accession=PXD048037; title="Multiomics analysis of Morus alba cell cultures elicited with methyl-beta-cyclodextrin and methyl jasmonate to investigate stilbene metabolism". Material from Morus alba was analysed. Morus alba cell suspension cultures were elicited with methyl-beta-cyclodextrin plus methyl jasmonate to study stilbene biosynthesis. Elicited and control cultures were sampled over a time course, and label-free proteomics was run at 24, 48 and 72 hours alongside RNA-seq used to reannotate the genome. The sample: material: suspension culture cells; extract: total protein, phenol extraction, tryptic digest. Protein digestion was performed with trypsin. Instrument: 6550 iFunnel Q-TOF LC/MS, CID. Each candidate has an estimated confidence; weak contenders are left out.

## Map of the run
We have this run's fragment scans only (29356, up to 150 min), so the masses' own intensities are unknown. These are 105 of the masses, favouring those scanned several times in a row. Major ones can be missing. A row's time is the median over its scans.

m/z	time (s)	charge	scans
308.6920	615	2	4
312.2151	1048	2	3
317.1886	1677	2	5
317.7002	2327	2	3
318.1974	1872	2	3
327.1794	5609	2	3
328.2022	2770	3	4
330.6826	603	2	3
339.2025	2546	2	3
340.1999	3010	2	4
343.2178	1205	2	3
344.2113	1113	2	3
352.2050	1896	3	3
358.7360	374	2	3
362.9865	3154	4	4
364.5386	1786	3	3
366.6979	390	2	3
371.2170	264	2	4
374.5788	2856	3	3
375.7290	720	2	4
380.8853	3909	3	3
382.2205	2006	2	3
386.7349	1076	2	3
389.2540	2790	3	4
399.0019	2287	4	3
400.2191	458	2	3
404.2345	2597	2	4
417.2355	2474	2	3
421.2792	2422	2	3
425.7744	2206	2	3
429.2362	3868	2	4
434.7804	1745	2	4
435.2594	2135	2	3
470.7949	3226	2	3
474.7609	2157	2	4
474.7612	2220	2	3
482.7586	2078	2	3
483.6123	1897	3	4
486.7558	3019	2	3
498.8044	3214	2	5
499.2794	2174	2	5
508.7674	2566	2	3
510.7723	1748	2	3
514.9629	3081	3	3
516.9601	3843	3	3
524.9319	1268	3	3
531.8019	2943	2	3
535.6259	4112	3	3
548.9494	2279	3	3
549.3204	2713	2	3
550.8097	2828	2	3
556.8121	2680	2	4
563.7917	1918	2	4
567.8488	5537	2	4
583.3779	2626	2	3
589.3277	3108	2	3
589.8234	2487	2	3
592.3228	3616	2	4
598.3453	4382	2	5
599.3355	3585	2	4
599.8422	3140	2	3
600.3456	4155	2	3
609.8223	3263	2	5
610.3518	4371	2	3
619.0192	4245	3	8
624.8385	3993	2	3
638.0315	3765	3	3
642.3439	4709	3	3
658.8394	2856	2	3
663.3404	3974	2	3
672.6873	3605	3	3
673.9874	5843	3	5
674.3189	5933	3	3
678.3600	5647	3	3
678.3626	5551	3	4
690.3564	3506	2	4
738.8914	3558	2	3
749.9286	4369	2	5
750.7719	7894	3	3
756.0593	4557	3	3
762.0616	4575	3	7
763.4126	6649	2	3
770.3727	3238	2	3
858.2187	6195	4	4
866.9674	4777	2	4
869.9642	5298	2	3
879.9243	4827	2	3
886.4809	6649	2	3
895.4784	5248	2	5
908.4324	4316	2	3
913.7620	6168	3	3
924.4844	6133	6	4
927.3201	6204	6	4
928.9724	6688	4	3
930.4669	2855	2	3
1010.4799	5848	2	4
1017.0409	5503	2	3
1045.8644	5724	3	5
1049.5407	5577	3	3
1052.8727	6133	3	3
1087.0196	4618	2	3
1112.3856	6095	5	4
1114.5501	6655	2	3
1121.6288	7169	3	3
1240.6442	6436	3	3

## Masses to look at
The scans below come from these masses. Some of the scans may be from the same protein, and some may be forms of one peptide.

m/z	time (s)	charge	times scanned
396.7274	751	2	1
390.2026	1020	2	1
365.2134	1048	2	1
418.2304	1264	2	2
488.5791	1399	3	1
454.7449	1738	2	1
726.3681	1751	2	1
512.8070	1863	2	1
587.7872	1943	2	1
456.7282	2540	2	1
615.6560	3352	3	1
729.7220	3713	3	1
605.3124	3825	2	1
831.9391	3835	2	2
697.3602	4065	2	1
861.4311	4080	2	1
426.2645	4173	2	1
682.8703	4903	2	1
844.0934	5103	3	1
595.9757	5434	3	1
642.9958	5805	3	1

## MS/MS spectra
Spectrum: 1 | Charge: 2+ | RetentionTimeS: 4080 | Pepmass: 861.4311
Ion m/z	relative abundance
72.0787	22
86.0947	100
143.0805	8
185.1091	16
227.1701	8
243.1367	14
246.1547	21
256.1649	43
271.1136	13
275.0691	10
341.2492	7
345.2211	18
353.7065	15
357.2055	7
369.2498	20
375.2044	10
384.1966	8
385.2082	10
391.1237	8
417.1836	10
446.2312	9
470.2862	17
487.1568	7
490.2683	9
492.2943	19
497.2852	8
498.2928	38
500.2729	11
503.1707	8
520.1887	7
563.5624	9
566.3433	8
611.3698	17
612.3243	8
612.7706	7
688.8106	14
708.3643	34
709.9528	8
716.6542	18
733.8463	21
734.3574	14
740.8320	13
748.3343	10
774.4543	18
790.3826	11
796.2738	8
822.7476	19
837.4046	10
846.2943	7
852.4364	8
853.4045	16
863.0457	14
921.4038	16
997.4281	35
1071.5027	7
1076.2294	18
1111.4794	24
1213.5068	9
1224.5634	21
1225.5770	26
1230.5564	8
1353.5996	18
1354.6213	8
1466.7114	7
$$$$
Possible identities:
  AALIELNC[Carbamidomethyl]ETDFVAR	0.99
Source protein: Elongation factor Ts, mitochondrial (EFTS, W9S906, Morus notabilis)
Ions assigned: 72.08 = immonium V, 86.09 = immonium L/I, 143.08 = b2, 246.15 = y2, 256.16 = b3, 345.22 = y3, 369.25 = b4, 391.12 = internal-C[Carbamidomethyl]ET, 492.29 = y4, 498.29 = b5, 611.37 = b6, 708.36 = y6, 733.85 = y12^2, 790.38 = y13^2, 837.40 = y7, 852.44 = precursor-H2O^2, 997.43 = y8, 1111.48 = y9, 1224.56 = y10, 1225.58 = y10+i, 1230.56 = b11, 1353.60 = y11, 1466.71 = y12

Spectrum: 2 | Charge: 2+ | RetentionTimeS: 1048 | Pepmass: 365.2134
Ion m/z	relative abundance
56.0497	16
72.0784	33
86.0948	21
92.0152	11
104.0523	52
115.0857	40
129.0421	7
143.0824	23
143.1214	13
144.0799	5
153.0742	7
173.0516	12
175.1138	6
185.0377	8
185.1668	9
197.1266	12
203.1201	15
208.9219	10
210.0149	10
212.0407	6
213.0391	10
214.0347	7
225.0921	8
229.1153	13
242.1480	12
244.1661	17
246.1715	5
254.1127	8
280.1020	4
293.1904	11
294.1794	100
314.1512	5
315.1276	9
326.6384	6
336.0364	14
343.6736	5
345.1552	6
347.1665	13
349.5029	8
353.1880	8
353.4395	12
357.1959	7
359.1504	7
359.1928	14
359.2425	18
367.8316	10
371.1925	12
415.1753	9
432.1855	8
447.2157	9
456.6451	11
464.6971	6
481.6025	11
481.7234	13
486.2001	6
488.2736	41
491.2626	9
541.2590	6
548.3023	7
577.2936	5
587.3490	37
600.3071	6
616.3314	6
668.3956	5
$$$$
Possible identities:
  AAVEAIR	0.40
Source protein: Remorin C-terminal domain-containing protein (L484_017313, W9SHD4, Morus notabilis), if the peptide is right
Ions assigned: 72.08 = immonium V, 86.09 = immonium L/I, 115.09 = a2, 143.08 = b2, 242.15 = b3, 294.18 = y5^2, 353.19 = b4-H2O, 359.24 = y3, 371.19 = b4, 488.27 = y4, 587.35 = y5

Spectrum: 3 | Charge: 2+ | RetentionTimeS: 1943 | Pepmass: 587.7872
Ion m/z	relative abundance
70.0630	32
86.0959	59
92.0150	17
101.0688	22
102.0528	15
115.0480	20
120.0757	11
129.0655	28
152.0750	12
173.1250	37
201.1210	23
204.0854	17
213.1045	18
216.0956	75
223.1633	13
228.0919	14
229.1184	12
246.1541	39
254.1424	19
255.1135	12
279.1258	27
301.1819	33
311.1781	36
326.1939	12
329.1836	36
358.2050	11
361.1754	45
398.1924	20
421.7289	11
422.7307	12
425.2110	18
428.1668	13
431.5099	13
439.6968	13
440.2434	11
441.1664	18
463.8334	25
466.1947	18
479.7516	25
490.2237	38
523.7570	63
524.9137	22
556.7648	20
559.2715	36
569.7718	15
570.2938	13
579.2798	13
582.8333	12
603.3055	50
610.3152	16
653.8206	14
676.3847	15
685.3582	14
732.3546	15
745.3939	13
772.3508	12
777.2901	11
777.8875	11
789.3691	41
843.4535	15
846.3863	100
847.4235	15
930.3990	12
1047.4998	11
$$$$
Possible identities:
  GASLGGEIEDAR	0.99
Source protein: Glutathione reductase (GR, A0A6G8IU05, Morus alba)
Ions assigned: 86.10 = immonium L/I, 101.07 = a2, 115.05 = internal-GG, 129.07 = b2, 201.12 = internal-SL, 216.10 = b3, 246.15 = y2, 329.18 = b4, 361.18 = y3, 425.21 = b6-H2O, 490.22 = y4, 523.76 = y10^2, 559.27 = y11^2, 579.28 = precursor-NH3^2, 603.31 = y5, 685.36 = b8, 732.35 = y6, 772.35 = y7-NH3, 789.37 = y7, 846.39 = y8

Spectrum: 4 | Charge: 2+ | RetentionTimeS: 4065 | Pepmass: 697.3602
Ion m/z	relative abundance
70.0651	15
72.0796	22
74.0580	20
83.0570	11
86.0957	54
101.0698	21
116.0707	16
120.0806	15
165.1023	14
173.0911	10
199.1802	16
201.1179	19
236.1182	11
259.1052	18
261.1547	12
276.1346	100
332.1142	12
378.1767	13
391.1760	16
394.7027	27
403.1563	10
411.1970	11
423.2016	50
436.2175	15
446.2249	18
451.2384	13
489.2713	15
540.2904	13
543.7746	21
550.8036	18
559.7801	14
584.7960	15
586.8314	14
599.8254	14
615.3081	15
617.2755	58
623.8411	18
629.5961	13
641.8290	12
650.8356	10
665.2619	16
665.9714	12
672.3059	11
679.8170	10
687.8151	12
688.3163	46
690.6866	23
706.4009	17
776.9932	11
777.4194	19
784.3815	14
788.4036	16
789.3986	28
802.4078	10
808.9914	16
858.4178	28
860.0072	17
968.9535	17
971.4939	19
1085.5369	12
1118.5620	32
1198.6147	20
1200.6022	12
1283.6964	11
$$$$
Possible identities:
  FQFLGIAPEDEK	0.90
Source protein: Glucosidase 2 subunit beta (L484_005066, W9RVQ3, Morus notabilis)
Ions assigned: 70.07 = immonium P, 86.10 = immonium L/I, 101.07 = immonium Q, 120.08 = immonium F, 259.11 = b2-NH3, 276.13 = b2, 391.18 = y3, 423.20 = b3, 559.78 = y10^2, 615.31 = y11-NH3^2, 617.28 = y5, 688.32 = y6, 706.40 = b6, 777.42 = b7, 784.38 = y7-NH3, 858.42 = y8, 971.49 = y9, 1118.56 = b10

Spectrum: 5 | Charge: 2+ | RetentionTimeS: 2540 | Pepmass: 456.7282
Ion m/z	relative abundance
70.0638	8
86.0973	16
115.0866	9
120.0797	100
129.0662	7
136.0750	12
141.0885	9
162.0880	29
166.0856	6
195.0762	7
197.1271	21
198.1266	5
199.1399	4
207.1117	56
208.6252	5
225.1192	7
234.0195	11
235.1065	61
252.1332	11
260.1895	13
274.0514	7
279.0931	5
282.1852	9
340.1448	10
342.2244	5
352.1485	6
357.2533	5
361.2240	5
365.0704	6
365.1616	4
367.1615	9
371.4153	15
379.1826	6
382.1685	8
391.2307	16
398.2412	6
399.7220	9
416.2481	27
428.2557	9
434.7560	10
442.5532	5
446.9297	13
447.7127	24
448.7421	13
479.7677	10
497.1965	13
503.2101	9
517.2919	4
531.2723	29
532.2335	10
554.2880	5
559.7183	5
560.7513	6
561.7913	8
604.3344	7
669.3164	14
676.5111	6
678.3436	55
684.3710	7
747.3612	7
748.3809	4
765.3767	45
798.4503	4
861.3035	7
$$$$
Possible identities:
  FSFDPTAK	0.95
Source protein: NADH-cytochrome b5 reductase (L484_005844, W9QFK6, Morus notabilis)
Ions assigned: 70.06 = immonium P, 120.08 = immonium F, 207.11 = a2, 208.63 = y4^2, 235.11 = b2, 382.17 = b3, 398.24 = y4-H2O, 416.25 = y4, 447.71 = precursor-H2O^2, 497.20 = b4, 531.27 = y5, 678.34 = y6, 747.36 = y7-H2O, 765.38 = y7

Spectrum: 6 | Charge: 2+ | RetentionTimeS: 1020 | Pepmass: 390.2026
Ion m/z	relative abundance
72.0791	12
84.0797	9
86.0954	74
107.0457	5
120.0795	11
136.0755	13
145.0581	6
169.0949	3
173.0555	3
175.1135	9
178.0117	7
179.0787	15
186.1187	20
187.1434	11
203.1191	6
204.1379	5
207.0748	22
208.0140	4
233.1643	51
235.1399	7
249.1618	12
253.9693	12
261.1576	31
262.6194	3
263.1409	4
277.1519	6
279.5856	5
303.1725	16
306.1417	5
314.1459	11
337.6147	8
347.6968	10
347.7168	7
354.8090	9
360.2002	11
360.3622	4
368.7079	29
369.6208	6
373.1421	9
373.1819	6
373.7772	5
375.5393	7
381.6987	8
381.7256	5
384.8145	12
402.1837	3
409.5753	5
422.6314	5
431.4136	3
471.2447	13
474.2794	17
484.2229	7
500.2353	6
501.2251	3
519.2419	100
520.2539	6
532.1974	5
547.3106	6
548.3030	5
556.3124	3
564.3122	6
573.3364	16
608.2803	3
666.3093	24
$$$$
Possible identities: no peptide assigned

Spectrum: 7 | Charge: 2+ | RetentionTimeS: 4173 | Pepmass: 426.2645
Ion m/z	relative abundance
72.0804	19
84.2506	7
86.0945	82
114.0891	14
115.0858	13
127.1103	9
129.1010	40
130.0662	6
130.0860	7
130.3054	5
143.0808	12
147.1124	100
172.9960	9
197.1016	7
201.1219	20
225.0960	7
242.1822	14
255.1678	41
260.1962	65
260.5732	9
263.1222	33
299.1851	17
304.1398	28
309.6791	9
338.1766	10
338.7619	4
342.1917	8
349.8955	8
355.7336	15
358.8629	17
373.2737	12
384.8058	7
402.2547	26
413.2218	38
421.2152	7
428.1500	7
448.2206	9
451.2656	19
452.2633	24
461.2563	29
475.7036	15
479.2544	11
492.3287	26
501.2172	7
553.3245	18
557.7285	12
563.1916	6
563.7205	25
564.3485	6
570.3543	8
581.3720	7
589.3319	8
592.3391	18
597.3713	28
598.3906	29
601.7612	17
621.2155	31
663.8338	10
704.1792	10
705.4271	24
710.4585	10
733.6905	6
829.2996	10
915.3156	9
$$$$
Possible identities:
  RNAHLLK	0.90
Source protein: LL-diaminopimelate aminotransferase (L484_002210, W9S1R0, Morus notabilis)
Ions assigned: 86.09 = immonium L/I, 129.10 = y1-H2O, 130.09 = y1-NH3, 147.11 = y1, 260.20 = y2, 342.19 = b3, 373.27 = y3, 479.25 = b4, 492.33 = y4-H2O, 564.35 = y5-NH3, 581.37 = y5, 592.34 = b5, 705.43 = b6

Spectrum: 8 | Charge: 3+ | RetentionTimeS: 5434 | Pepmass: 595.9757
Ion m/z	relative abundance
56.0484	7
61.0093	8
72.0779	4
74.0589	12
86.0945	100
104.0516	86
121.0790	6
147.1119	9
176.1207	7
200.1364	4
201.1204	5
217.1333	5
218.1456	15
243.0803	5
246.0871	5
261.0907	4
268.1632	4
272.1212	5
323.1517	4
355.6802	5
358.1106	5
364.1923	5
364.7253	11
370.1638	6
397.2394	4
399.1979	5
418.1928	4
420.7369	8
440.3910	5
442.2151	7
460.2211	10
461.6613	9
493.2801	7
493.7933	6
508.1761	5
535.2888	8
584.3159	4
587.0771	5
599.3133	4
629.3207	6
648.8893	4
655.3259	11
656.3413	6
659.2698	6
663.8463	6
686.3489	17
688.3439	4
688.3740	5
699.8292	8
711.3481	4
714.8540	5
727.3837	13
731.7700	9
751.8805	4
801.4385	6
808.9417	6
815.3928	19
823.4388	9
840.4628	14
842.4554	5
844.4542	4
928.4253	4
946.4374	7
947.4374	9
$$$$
Possible identities:
  MNLTPVALMEGTYFAK	0.90
Source protein: Glutathione reductase (GR, A0A6G8IU05, Morus alba)
Ions assigned: 72.08 = immonium V, 74.06 = y1^2, 86.09 = immonium L/I, 104.05 = immonium M, 147.11 = y1, 201.12 = y2-NH3, 218.15 = y2, 243.08 = internal-ME-H2O, 246.09 = b2, 261.09 = internal-ME, 268.16 = internal-PVA, 399.20 = y7-H2O^2, 442.22 = b4-H2O, 460.22 = b4, 629.32 = y5, 655.33 = y12-NH3^2, 656.34 = b6, 663.85 = y12^2, 686.35 = y6, 727.38 = b7, 815.39 = y7, 823.44 = b8-NH3, 840.46 = b8, 928.43 = y8-H2O, 946.44 = y8

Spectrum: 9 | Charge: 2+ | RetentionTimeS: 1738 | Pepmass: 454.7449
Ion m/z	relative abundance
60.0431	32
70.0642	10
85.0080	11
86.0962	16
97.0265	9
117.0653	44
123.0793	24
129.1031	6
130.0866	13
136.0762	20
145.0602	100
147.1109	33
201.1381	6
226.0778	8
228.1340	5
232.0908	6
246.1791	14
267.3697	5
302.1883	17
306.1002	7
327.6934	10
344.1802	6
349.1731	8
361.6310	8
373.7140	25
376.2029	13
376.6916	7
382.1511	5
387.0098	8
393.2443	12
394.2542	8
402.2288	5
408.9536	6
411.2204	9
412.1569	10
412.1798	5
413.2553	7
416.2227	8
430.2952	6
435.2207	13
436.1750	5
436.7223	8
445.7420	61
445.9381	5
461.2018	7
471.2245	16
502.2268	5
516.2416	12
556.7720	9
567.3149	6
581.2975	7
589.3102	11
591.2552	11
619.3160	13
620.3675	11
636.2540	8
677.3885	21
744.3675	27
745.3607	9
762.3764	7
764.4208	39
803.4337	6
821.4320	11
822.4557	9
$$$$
Possible identities:
  SGSGNIFVK	0.99
Source protein: Polyadenylate-binding protein (L484_007218, W9QTQ3, Morus notabilis)
Ions assigned: 60.04 = a1, 86.10 = immonium L/I, 117.07 = a2, 130.09 = y1-NH3, 145.06 = b2, 147.11 = y1, 228.13 = internal-NI, 232.09 = b3, 246.18 = y2, 373.71 = y7-H2O^2, 393.24 = y3, 402.23 = y8-H2O^2, 411.22 = y8^2, 445.74 = precursor-H2O^2, 516.24 = b6, 620.37 = y5, 677.39 = y6, 744.37 = b8-H2O, 762.38 = b8, 764.42 = y7, 803.43 = y8-H2O, 821.43 = y8

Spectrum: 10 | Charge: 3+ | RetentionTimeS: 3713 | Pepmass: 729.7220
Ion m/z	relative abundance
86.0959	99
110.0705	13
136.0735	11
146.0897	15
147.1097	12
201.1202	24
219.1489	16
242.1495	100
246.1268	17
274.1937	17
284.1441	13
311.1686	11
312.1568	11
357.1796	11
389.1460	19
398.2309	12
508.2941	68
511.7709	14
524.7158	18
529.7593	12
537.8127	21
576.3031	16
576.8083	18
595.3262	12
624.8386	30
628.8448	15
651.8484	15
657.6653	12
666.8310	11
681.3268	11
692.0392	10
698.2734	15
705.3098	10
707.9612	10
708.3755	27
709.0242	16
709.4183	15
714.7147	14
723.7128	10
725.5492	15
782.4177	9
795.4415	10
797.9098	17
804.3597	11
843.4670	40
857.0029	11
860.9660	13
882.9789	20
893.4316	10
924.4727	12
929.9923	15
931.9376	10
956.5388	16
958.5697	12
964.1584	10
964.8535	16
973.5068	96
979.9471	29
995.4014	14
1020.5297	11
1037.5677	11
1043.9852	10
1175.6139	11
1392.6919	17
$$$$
Possible identities:
  IQSLAGQHSDILESLSPHVR	0.90
Source protein: 37S ribosomal protein S16 (L484_027296, W9R615, Morus notabilis)
Ions assigned: 86.10 = immonium L/I, 110.07 = immonium H, 201.12 = internal-SL, 242.15 = b2, 311.17 = b3-H2O, 312.16 = b3-NH3, 398.23 = y7^2, 508.29 = y4, 595.33 = y5, 624.84 = y11-NH3^2, 723.71 = precursor-H2O^3, 795.44 = y7, 924.47 = y8, 929.99 = y17^2, 973.51 = y18^2, 1020.53 = y9-NH3, 1037.57 = y9, 1392.69 = b13

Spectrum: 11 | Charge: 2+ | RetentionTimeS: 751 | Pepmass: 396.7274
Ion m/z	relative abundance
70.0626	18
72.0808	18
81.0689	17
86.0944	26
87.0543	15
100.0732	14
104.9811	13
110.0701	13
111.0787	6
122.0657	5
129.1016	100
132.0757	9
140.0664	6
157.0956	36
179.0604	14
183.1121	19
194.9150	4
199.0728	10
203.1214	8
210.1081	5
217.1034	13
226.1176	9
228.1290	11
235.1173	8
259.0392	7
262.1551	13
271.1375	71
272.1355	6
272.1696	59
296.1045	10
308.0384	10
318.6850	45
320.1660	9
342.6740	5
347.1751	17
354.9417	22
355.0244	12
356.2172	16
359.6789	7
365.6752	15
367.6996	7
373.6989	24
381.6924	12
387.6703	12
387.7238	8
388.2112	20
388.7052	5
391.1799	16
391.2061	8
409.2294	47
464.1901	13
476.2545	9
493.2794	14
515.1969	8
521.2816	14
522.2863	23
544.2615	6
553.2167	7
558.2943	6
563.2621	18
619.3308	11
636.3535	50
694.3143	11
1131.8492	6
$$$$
Possible identities:
  GVNLHPR	0.60
Source protein: Glutathione reductase (GR, A0A6G8IU05, Morus alba), if the peptide is right
Ions assigned: 70.06 = immonium P, 72.08 = immonium V, 86.09 = immonium L/I, 87.05 = immonium N, 110.07 = immonium H, 129.10 = a2, 157.10 = b2, 235.12 = internal-HP, 271.14 = b3, 272.17 = y2, 318.69 = y5^2, 387.72 = precursor-H2O^2, 388.21 = precursor-NH3^2, 409.23 = y3, 521.28 = b5, 619.33 = y5-NH3, 636.35 = y5

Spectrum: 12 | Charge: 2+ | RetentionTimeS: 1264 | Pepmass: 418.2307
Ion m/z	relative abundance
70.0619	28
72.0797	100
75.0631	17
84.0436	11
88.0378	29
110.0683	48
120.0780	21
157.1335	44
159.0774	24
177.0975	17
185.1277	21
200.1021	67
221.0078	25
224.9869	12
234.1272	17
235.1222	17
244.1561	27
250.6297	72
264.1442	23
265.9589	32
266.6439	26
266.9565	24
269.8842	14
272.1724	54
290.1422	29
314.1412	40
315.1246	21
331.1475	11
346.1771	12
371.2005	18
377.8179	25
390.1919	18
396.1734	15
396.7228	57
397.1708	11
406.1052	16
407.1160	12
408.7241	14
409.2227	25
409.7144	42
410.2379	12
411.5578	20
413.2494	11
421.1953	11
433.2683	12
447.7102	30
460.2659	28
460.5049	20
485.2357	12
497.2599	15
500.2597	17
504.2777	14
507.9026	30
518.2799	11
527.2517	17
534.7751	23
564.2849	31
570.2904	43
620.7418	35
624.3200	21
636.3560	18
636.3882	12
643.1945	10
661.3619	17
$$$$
Possible identities:
  [Carbamyl]-GVNLHPR	0.80
Source protein: Glutathione reductase (GR, A0A6G8IU05, Morus alba), if the peptide is right
Ions assigned: 70.06 = immonium P, 72.08 = immonium V, 110.07 = immonium H, 200.10 = b2, 272.17 = y2, 314.14 = b3, 409.22 = y3, 409.71 = precursor-NH3^2, 564.28 = b5, 636.36 = y5

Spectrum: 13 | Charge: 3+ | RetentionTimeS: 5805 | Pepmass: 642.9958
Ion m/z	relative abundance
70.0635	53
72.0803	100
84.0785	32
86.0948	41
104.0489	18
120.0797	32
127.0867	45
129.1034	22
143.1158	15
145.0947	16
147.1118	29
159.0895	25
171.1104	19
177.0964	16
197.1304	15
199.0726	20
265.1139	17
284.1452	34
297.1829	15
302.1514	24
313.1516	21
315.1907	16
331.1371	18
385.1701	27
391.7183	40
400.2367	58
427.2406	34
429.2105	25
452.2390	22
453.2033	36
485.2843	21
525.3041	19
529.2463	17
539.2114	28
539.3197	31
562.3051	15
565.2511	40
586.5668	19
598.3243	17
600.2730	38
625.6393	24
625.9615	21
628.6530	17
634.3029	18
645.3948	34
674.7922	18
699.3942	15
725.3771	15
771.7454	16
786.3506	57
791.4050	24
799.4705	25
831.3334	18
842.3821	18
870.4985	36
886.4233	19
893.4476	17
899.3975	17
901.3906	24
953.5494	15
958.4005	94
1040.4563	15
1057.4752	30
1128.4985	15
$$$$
Possible identities:
  LGATTIAK[Carbamyl]AVGDWFYDR	0.90
Source protein: Pectin acetylesterase (L484_021346, W9SIN9, Morus notabilis)
Ions assigned: 72.08 = immonium V, 86.09 = immonium L/I, 120.08 = immonium F, 143.12 = a2, 159.09 = immonium W, 171.11 = b2, 385.17 = y5-NH3^2, 391.72 = b8-NH3^2, 400.24 = b8^2, 427.24 = b9-NH3^2, 453.20 = y3, 485.28 = b10^2, 529.25 = y8^2, 539.32 = b6-H2O, 562.31 = b12-H2O^2, 600.27 = y4, 786.35 = y5, 799.47 = b8, 870.50 = b9, 901.39 = y6, 958.40 = y7, 1040.46 = y8-NH3, 1057.48 = y8, 1128.50 = y9

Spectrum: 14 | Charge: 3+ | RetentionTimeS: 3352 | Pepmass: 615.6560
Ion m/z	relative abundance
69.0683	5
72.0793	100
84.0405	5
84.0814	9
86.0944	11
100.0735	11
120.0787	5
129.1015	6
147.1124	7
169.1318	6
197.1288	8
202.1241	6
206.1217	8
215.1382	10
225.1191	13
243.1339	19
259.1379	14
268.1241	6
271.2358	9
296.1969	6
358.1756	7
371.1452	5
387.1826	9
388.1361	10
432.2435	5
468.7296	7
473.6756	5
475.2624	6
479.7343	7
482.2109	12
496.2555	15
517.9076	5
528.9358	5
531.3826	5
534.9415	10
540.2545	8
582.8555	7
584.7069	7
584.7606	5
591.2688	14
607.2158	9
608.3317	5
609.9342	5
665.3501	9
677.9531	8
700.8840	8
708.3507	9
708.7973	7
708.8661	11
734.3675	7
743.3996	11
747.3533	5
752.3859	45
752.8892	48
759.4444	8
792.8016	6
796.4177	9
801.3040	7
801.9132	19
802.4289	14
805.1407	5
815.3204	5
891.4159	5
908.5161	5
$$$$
Possible identities: unidentified

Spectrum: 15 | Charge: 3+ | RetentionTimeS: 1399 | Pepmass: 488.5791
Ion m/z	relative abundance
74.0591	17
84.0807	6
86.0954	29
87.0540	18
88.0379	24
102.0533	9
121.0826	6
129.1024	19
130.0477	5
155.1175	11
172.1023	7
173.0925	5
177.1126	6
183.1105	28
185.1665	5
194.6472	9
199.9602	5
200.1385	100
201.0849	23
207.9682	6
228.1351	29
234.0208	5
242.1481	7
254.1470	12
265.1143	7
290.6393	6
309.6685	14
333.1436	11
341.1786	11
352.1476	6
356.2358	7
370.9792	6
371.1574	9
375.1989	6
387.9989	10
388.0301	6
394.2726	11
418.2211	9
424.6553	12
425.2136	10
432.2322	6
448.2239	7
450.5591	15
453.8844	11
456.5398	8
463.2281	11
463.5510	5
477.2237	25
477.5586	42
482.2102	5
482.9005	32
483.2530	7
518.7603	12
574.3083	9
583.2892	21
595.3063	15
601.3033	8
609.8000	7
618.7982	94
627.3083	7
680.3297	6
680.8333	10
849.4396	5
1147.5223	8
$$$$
Possible identities:
  NLAESTTEDDLKK	0.90
Source protein: Polyadenylate-binding protein (L484_007218, W9QTQ3, Morus notabilis)
Ions assigned: 74.06 = y1^2, 84.08 = immonium K-NH3, 86.10 = immonium L/I, 87.05 = a1, 88.04 = immonium D, 102.05 = immonium E, 129.10 = y1-H2O, 173.09 = internal-AE-CO, 194.65 = y3^2, 200.14 = a2, 201.08 = internal-AE, 228.14 = b2, 482.90 = precursor-NH3^3, 518.76 = y9^2, 583.29 = y10^2, 609.80 = y11-H2O^2, 618.80 = y11^2

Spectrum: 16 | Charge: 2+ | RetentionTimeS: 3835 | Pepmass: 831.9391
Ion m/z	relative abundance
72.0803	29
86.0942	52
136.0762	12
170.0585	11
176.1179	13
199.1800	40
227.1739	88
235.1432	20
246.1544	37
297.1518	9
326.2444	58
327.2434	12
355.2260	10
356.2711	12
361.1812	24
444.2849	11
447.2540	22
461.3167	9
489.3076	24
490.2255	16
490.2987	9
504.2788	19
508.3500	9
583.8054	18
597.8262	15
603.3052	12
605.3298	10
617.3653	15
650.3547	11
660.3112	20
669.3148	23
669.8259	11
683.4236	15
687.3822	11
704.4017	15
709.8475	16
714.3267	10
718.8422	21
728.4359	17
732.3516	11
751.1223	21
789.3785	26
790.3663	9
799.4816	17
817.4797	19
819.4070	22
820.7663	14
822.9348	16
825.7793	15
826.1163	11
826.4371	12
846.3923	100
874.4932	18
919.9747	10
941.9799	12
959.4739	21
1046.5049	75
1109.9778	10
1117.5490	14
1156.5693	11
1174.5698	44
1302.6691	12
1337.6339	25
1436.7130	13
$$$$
Compared with scan 3, this peptide measures about 488.30 Da heavier. Recurring here: scan 3's y2, y3, y4, y5, y6, y7 and y8. Moved by the same mass: scan 3's b2 to 617.37 (b6 here), b3 to 704.40 (b7 here), b4 to 817.48 (b8 here).
Possible identities:
  ILVYGASLGGEIEDAR	0.99
Source protein: Glutathione reductase (GR, A0A6G8IU05, Morus alba)
Ions assigned: 72.08 = immonium V, 86.09 = immonium L/I, 136.08 = immonium Y, 199.18 = a2, 227.17 = b2, 246.15 = y2, 326.24 = b3, 361.18 = y3, 489.31 = b4, 490.23 = y4, 603.31 = y5, 617.37 = b6, 660.31 = y13-H2O^2, 669.31 = y13^2, 704.40 = b7, 709.85 = y14-H2O^2, 718.84 = y14^2, 732.35 = y6, 789.38 = y7, 799.48 = b8-H2O, 817.48 = b8, 822.93 = precursor-H2O^2, 846.39 = y8, 874.49 = b9, 959.47 = y9, 1046.50 = y10, 1117.55 = y11, 1156.57 = y12-H2O, 1174.57 = y12, 1302.67 = b13, 1337.63 = y13, 1436.71 = y14

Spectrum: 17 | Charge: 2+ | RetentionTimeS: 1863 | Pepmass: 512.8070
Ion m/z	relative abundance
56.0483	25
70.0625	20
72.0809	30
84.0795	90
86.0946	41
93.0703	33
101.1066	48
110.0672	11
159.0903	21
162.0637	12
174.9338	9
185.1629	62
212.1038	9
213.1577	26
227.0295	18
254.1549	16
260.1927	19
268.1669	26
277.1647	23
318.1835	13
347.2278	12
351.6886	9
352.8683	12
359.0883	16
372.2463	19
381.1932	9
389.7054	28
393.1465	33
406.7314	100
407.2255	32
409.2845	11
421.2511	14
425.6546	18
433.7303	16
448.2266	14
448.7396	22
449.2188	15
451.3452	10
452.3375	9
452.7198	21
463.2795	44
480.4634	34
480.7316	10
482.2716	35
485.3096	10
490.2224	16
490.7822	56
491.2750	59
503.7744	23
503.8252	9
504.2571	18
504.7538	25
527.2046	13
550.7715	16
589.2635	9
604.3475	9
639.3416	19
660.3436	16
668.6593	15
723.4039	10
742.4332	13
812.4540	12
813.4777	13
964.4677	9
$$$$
Possible identities:
  VLAHSGLSLK	0.90
Source protein: phosphoribosylformylglycinamidine cyclo-ligase (L484_004901, W9R3S0, Morus notabilis)
Ions assigned: 72.08 = immonium V, 84.08 = immonium K-NH3, 86.09 = immonium L/I, 101.11 = immonium K, 185.16 = a2, 213.16 = b2, 260.19 = y2, 347.23 = y3, 406.73 = y8^2, 421.25 = b4, 723.40 = y7-H2O, 812.45 = y8

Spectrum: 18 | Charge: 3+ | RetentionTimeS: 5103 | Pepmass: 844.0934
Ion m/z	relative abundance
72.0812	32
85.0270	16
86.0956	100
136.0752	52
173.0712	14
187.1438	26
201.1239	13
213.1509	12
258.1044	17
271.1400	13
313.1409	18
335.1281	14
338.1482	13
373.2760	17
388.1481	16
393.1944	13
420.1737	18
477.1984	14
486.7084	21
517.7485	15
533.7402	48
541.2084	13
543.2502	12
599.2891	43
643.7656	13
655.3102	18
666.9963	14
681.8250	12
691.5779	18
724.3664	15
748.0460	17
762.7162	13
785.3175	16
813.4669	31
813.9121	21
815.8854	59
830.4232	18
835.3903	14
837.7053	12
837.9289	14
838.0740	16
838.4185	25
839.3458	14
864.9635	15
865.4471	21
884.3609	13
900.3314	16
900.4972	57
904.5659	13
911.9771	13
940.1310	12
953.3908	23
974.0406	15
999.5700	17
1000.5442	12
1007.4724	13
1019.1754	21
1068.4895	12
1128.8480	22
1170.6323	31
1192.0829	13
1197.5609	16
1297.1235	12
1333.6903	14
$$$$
Possible identities:
  NPDDNTQVSLLYGNVSPDDILLK	0.90
Source protein: NADH-cytochrome b5 reductase (L484_005844, W9QFK6, Morus notabilis)
Ions assigned: 72.08 = immonium V, 86.10 = immonium L/I, 136.08 = immonium Y, 187.14 = y3^2, 271.14 = internal-GNV, 373.28 = y3, 785.32 = b7, 813.47 = y7, 838.07 = precursor-H2O^3, 838.42 = precursor-NH3^3, 864.96 = y16-NH3^2, 884.36 = b8, 900.50 = y8, 953.39 = b9-H2O, 999.57 = y9, 1170.63 = y11, 1197.56 = b11, 1333.69 = y12

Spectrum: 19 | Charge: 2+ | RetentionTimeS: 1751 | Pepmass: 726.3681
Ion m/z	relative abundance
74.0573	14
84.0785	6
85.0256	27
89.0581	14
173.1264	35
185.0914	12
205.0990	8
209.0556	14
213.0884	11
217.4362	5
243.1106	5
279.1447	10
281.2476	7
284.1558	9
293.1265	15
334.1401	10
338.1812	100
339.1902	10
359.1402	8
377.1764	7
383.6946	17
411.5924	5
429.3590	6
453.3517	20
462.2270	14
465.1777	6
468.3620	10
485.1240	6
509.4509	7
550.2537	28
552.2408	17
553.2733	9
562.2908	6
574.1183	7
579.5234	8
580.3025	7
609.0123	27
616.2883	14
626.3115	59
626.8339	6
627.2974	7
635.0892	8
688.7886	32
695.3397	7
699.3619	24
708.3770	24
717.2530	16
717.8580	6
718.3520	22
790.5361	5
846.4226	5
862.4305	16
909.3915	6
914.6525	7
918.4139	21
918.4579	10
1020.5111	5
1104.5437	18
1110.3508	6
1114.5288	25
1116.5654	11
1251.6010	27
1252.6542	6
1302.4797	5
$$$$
Possible identities:
  TVFGGQPSKPDYR	0.99
Source protein: Glutathione reductase (GR, A0A6G8IU05, Morus alba)
Ions assigned: 173.13 = a2, 338.18 = y2, 462.23 = b5, 550.25 = y4, 626.31 = y11^2, 717.86 = precursor-NH3^2, 862.43 = y7, 1104.54 = y10, 1114.53 = b11, 1251.60 = y11

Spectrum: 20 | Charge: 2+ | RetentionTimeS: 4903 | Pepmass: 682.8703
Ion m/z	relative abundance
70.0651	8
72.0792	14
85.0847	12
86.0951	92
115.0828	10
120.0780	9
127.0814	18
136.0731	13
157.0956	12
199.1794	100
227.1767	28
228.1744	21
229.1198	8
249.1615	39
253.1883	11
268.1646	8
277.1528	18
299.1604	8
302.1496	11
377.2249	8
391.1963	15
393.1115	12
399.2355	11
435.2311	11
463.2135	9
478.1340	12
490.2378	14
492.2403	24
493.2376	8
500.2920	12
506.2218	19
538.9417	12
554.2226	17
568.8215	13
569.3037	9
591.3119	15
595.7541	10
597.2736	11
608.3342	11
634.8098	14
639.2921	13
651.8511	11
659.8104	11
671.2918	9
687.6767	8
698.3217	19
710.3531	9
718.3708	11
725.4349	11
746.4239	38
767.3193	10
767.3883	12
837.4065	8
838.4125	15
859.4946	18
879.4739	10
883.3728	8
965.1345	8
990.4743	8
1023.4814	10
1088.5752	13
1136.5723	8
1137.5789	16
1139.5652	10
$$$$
Possible identities:
  YLNDLPVLDFR	0.90
Source protein: Acyl-CoA-binding domain-containing protein 4 (L484_013527, W9QRU3, Morus notabilis)
Ions assigned: 70.07 = immonium P, 72.08 = immonium V, 86.10 = immonium L/I, 120.08 = immonium F, 136.07 = immonium Y, 249.16 = a2, 277.15 = b2, 391.20 = b3, 506.22 = b4, 746.42 = y6, 859.49 = y7, 1088.58 = y9

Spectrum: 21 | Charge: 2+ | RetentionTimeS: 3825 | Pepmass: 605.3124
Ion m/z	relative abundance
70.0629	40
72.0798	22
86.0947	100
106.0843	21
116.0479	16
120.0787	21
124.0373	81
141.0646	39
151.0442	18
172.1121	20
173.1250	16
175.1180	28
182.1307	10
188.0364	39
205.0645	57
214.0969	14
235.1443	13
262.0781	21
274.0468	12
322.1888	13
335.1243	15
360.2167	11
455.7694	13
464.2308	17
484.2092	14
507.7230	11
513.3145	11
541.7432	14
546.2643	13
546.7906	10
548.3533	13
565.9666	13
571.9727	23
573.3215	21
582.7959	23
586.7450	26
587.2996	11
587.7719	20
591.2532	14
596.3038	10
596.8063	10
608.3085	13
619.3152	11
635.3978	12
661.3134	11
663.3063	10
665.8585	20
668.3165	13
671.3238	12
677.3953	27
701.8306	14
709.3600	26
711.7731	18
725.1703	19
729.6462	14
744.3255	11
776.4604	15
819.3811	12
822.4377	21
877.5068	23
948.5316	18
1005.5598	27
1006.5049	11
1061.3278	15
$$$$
Possible identities:
  GM[Oxidation]GATVELLFR	0.90
Source protein: Glutathione reductase (GR, A0A6G8IU05, Morus alba)
Ions assigned: 72.08 = immonium V, 86.09 = immonium L/I, 120.08 = immonium F, 141.06 = b2-CH4SO, 175.12 = y1, 205.06 = b2, 322.19 = y2, 548.35 = y4, 596.30 = precursor-H2O^2, 596.81 = precursor-NH3^2, 677.40 = y5, 776.46 = y6, 877.51 = y7, 1005.56 = y9

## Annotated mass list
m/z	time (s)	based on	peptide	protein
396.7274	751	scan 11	GVNLHPR (uncertain)	Glutathione reductase (A0A6G8IU05), if the peptide is right
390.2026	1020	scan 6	not assigned	-
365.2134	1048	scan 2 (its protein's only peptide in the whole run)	AAVEAIR (only a guess)	Remorin C-terminal domain-containing protein (W9SHD4), if the peptide is right (rests on one peptide)
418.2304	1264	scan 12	[Carbamyl]-GVNLHPR (uncertain)	Glutathione reductase (A0A6G8IU05), if the peptide is right
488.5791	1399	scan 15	NLAESTTEDDLKK	Polyadenylate-binding protein (W9QTQ3)
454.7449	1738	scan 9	SGSGNIFVK	Polyadenylate-binding protein (W9QTQ3)
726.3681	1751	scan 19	TVFGGQPSKPDYR	Glutathione reductase (A0A6G8IU05)
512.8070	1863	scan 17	VLAHSGLSLK	phosphoribosylformylglycinamidine cyclo-ligase (W9R3S0)
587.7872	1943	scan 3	GASLGGEIEDAR	Glutathione reductase (A0A6G8IU05)
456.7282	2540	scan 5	FSFDPTAK	NADH-cytochrome b5 reductase (W9QFK6)
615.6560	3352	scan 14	not assigned	-
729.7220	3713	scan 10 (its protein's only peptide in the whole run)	IQSLAGQHSDILESLSPHVR	37S ribosomal protein S16 (W9R615) (rests on one peptide)
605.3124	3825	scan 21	GM[Oxidation]GATVELLFR	Glutathione reductase (A0A6G8IU05)
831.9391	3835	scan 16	ILVYGASLGGEIEDAR	Glutathione reductase (A0A6G8IU05)
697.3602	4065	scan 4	FQFLGIAPEDEK	Glucosidase 2 subunit beta (W9RVQ3)
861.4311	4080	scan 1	AALIELNC[Carbamidomethyl]ETDFVAR	EFTS
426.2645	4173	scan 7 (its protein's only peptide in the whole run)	RNAHLLK	LL-diaminopimelate aminotransferase (W9S1R0) (rests on one peptide)
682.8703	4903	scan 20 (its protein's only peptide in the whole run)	YLNDLPVLDFR	Acyl-CoA-binding domain-containing protein 4 (W9QRU3) (rests on one peptide)
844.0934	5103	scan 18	NPDDNTQVSLLYGNVSPDDILLK	NADH-cytochrome b5 reductase (W9QFK6)
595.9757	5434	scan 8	MNLTPVALMEGTYFAK	Glutathione reductase (A0A6G8IU05)
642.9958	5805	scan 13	LGATTIAK[Carbamyl]AVGDWFYDR	Pectin acetylesterase (W9SIN9)

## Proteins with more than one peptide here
- Scans 3, 8, 16, 19 and 21: 5 peptides of Glutathione reductase (GR, A0A6G8IU05, Morus alba). These scans cover residues 80-95, 221-231 and 340-368 of its 496 residues. Scans 11 and 12 may belong here too.
- Scans 5 and 18: 2 peptides of NADH-cytochrome b5 reductase (L484_005844, W9QFK6, Morus notabilis). These scans cover residues 114-121 and 229-251 of its 344 residues.
- Scans 9 and 15: 2 peptides of Polyadenylate-binding protein (L484_007218, W9QTQ3, Morus notabilis). These scans cover residues 114-122 and 214-226 of its 647 residues.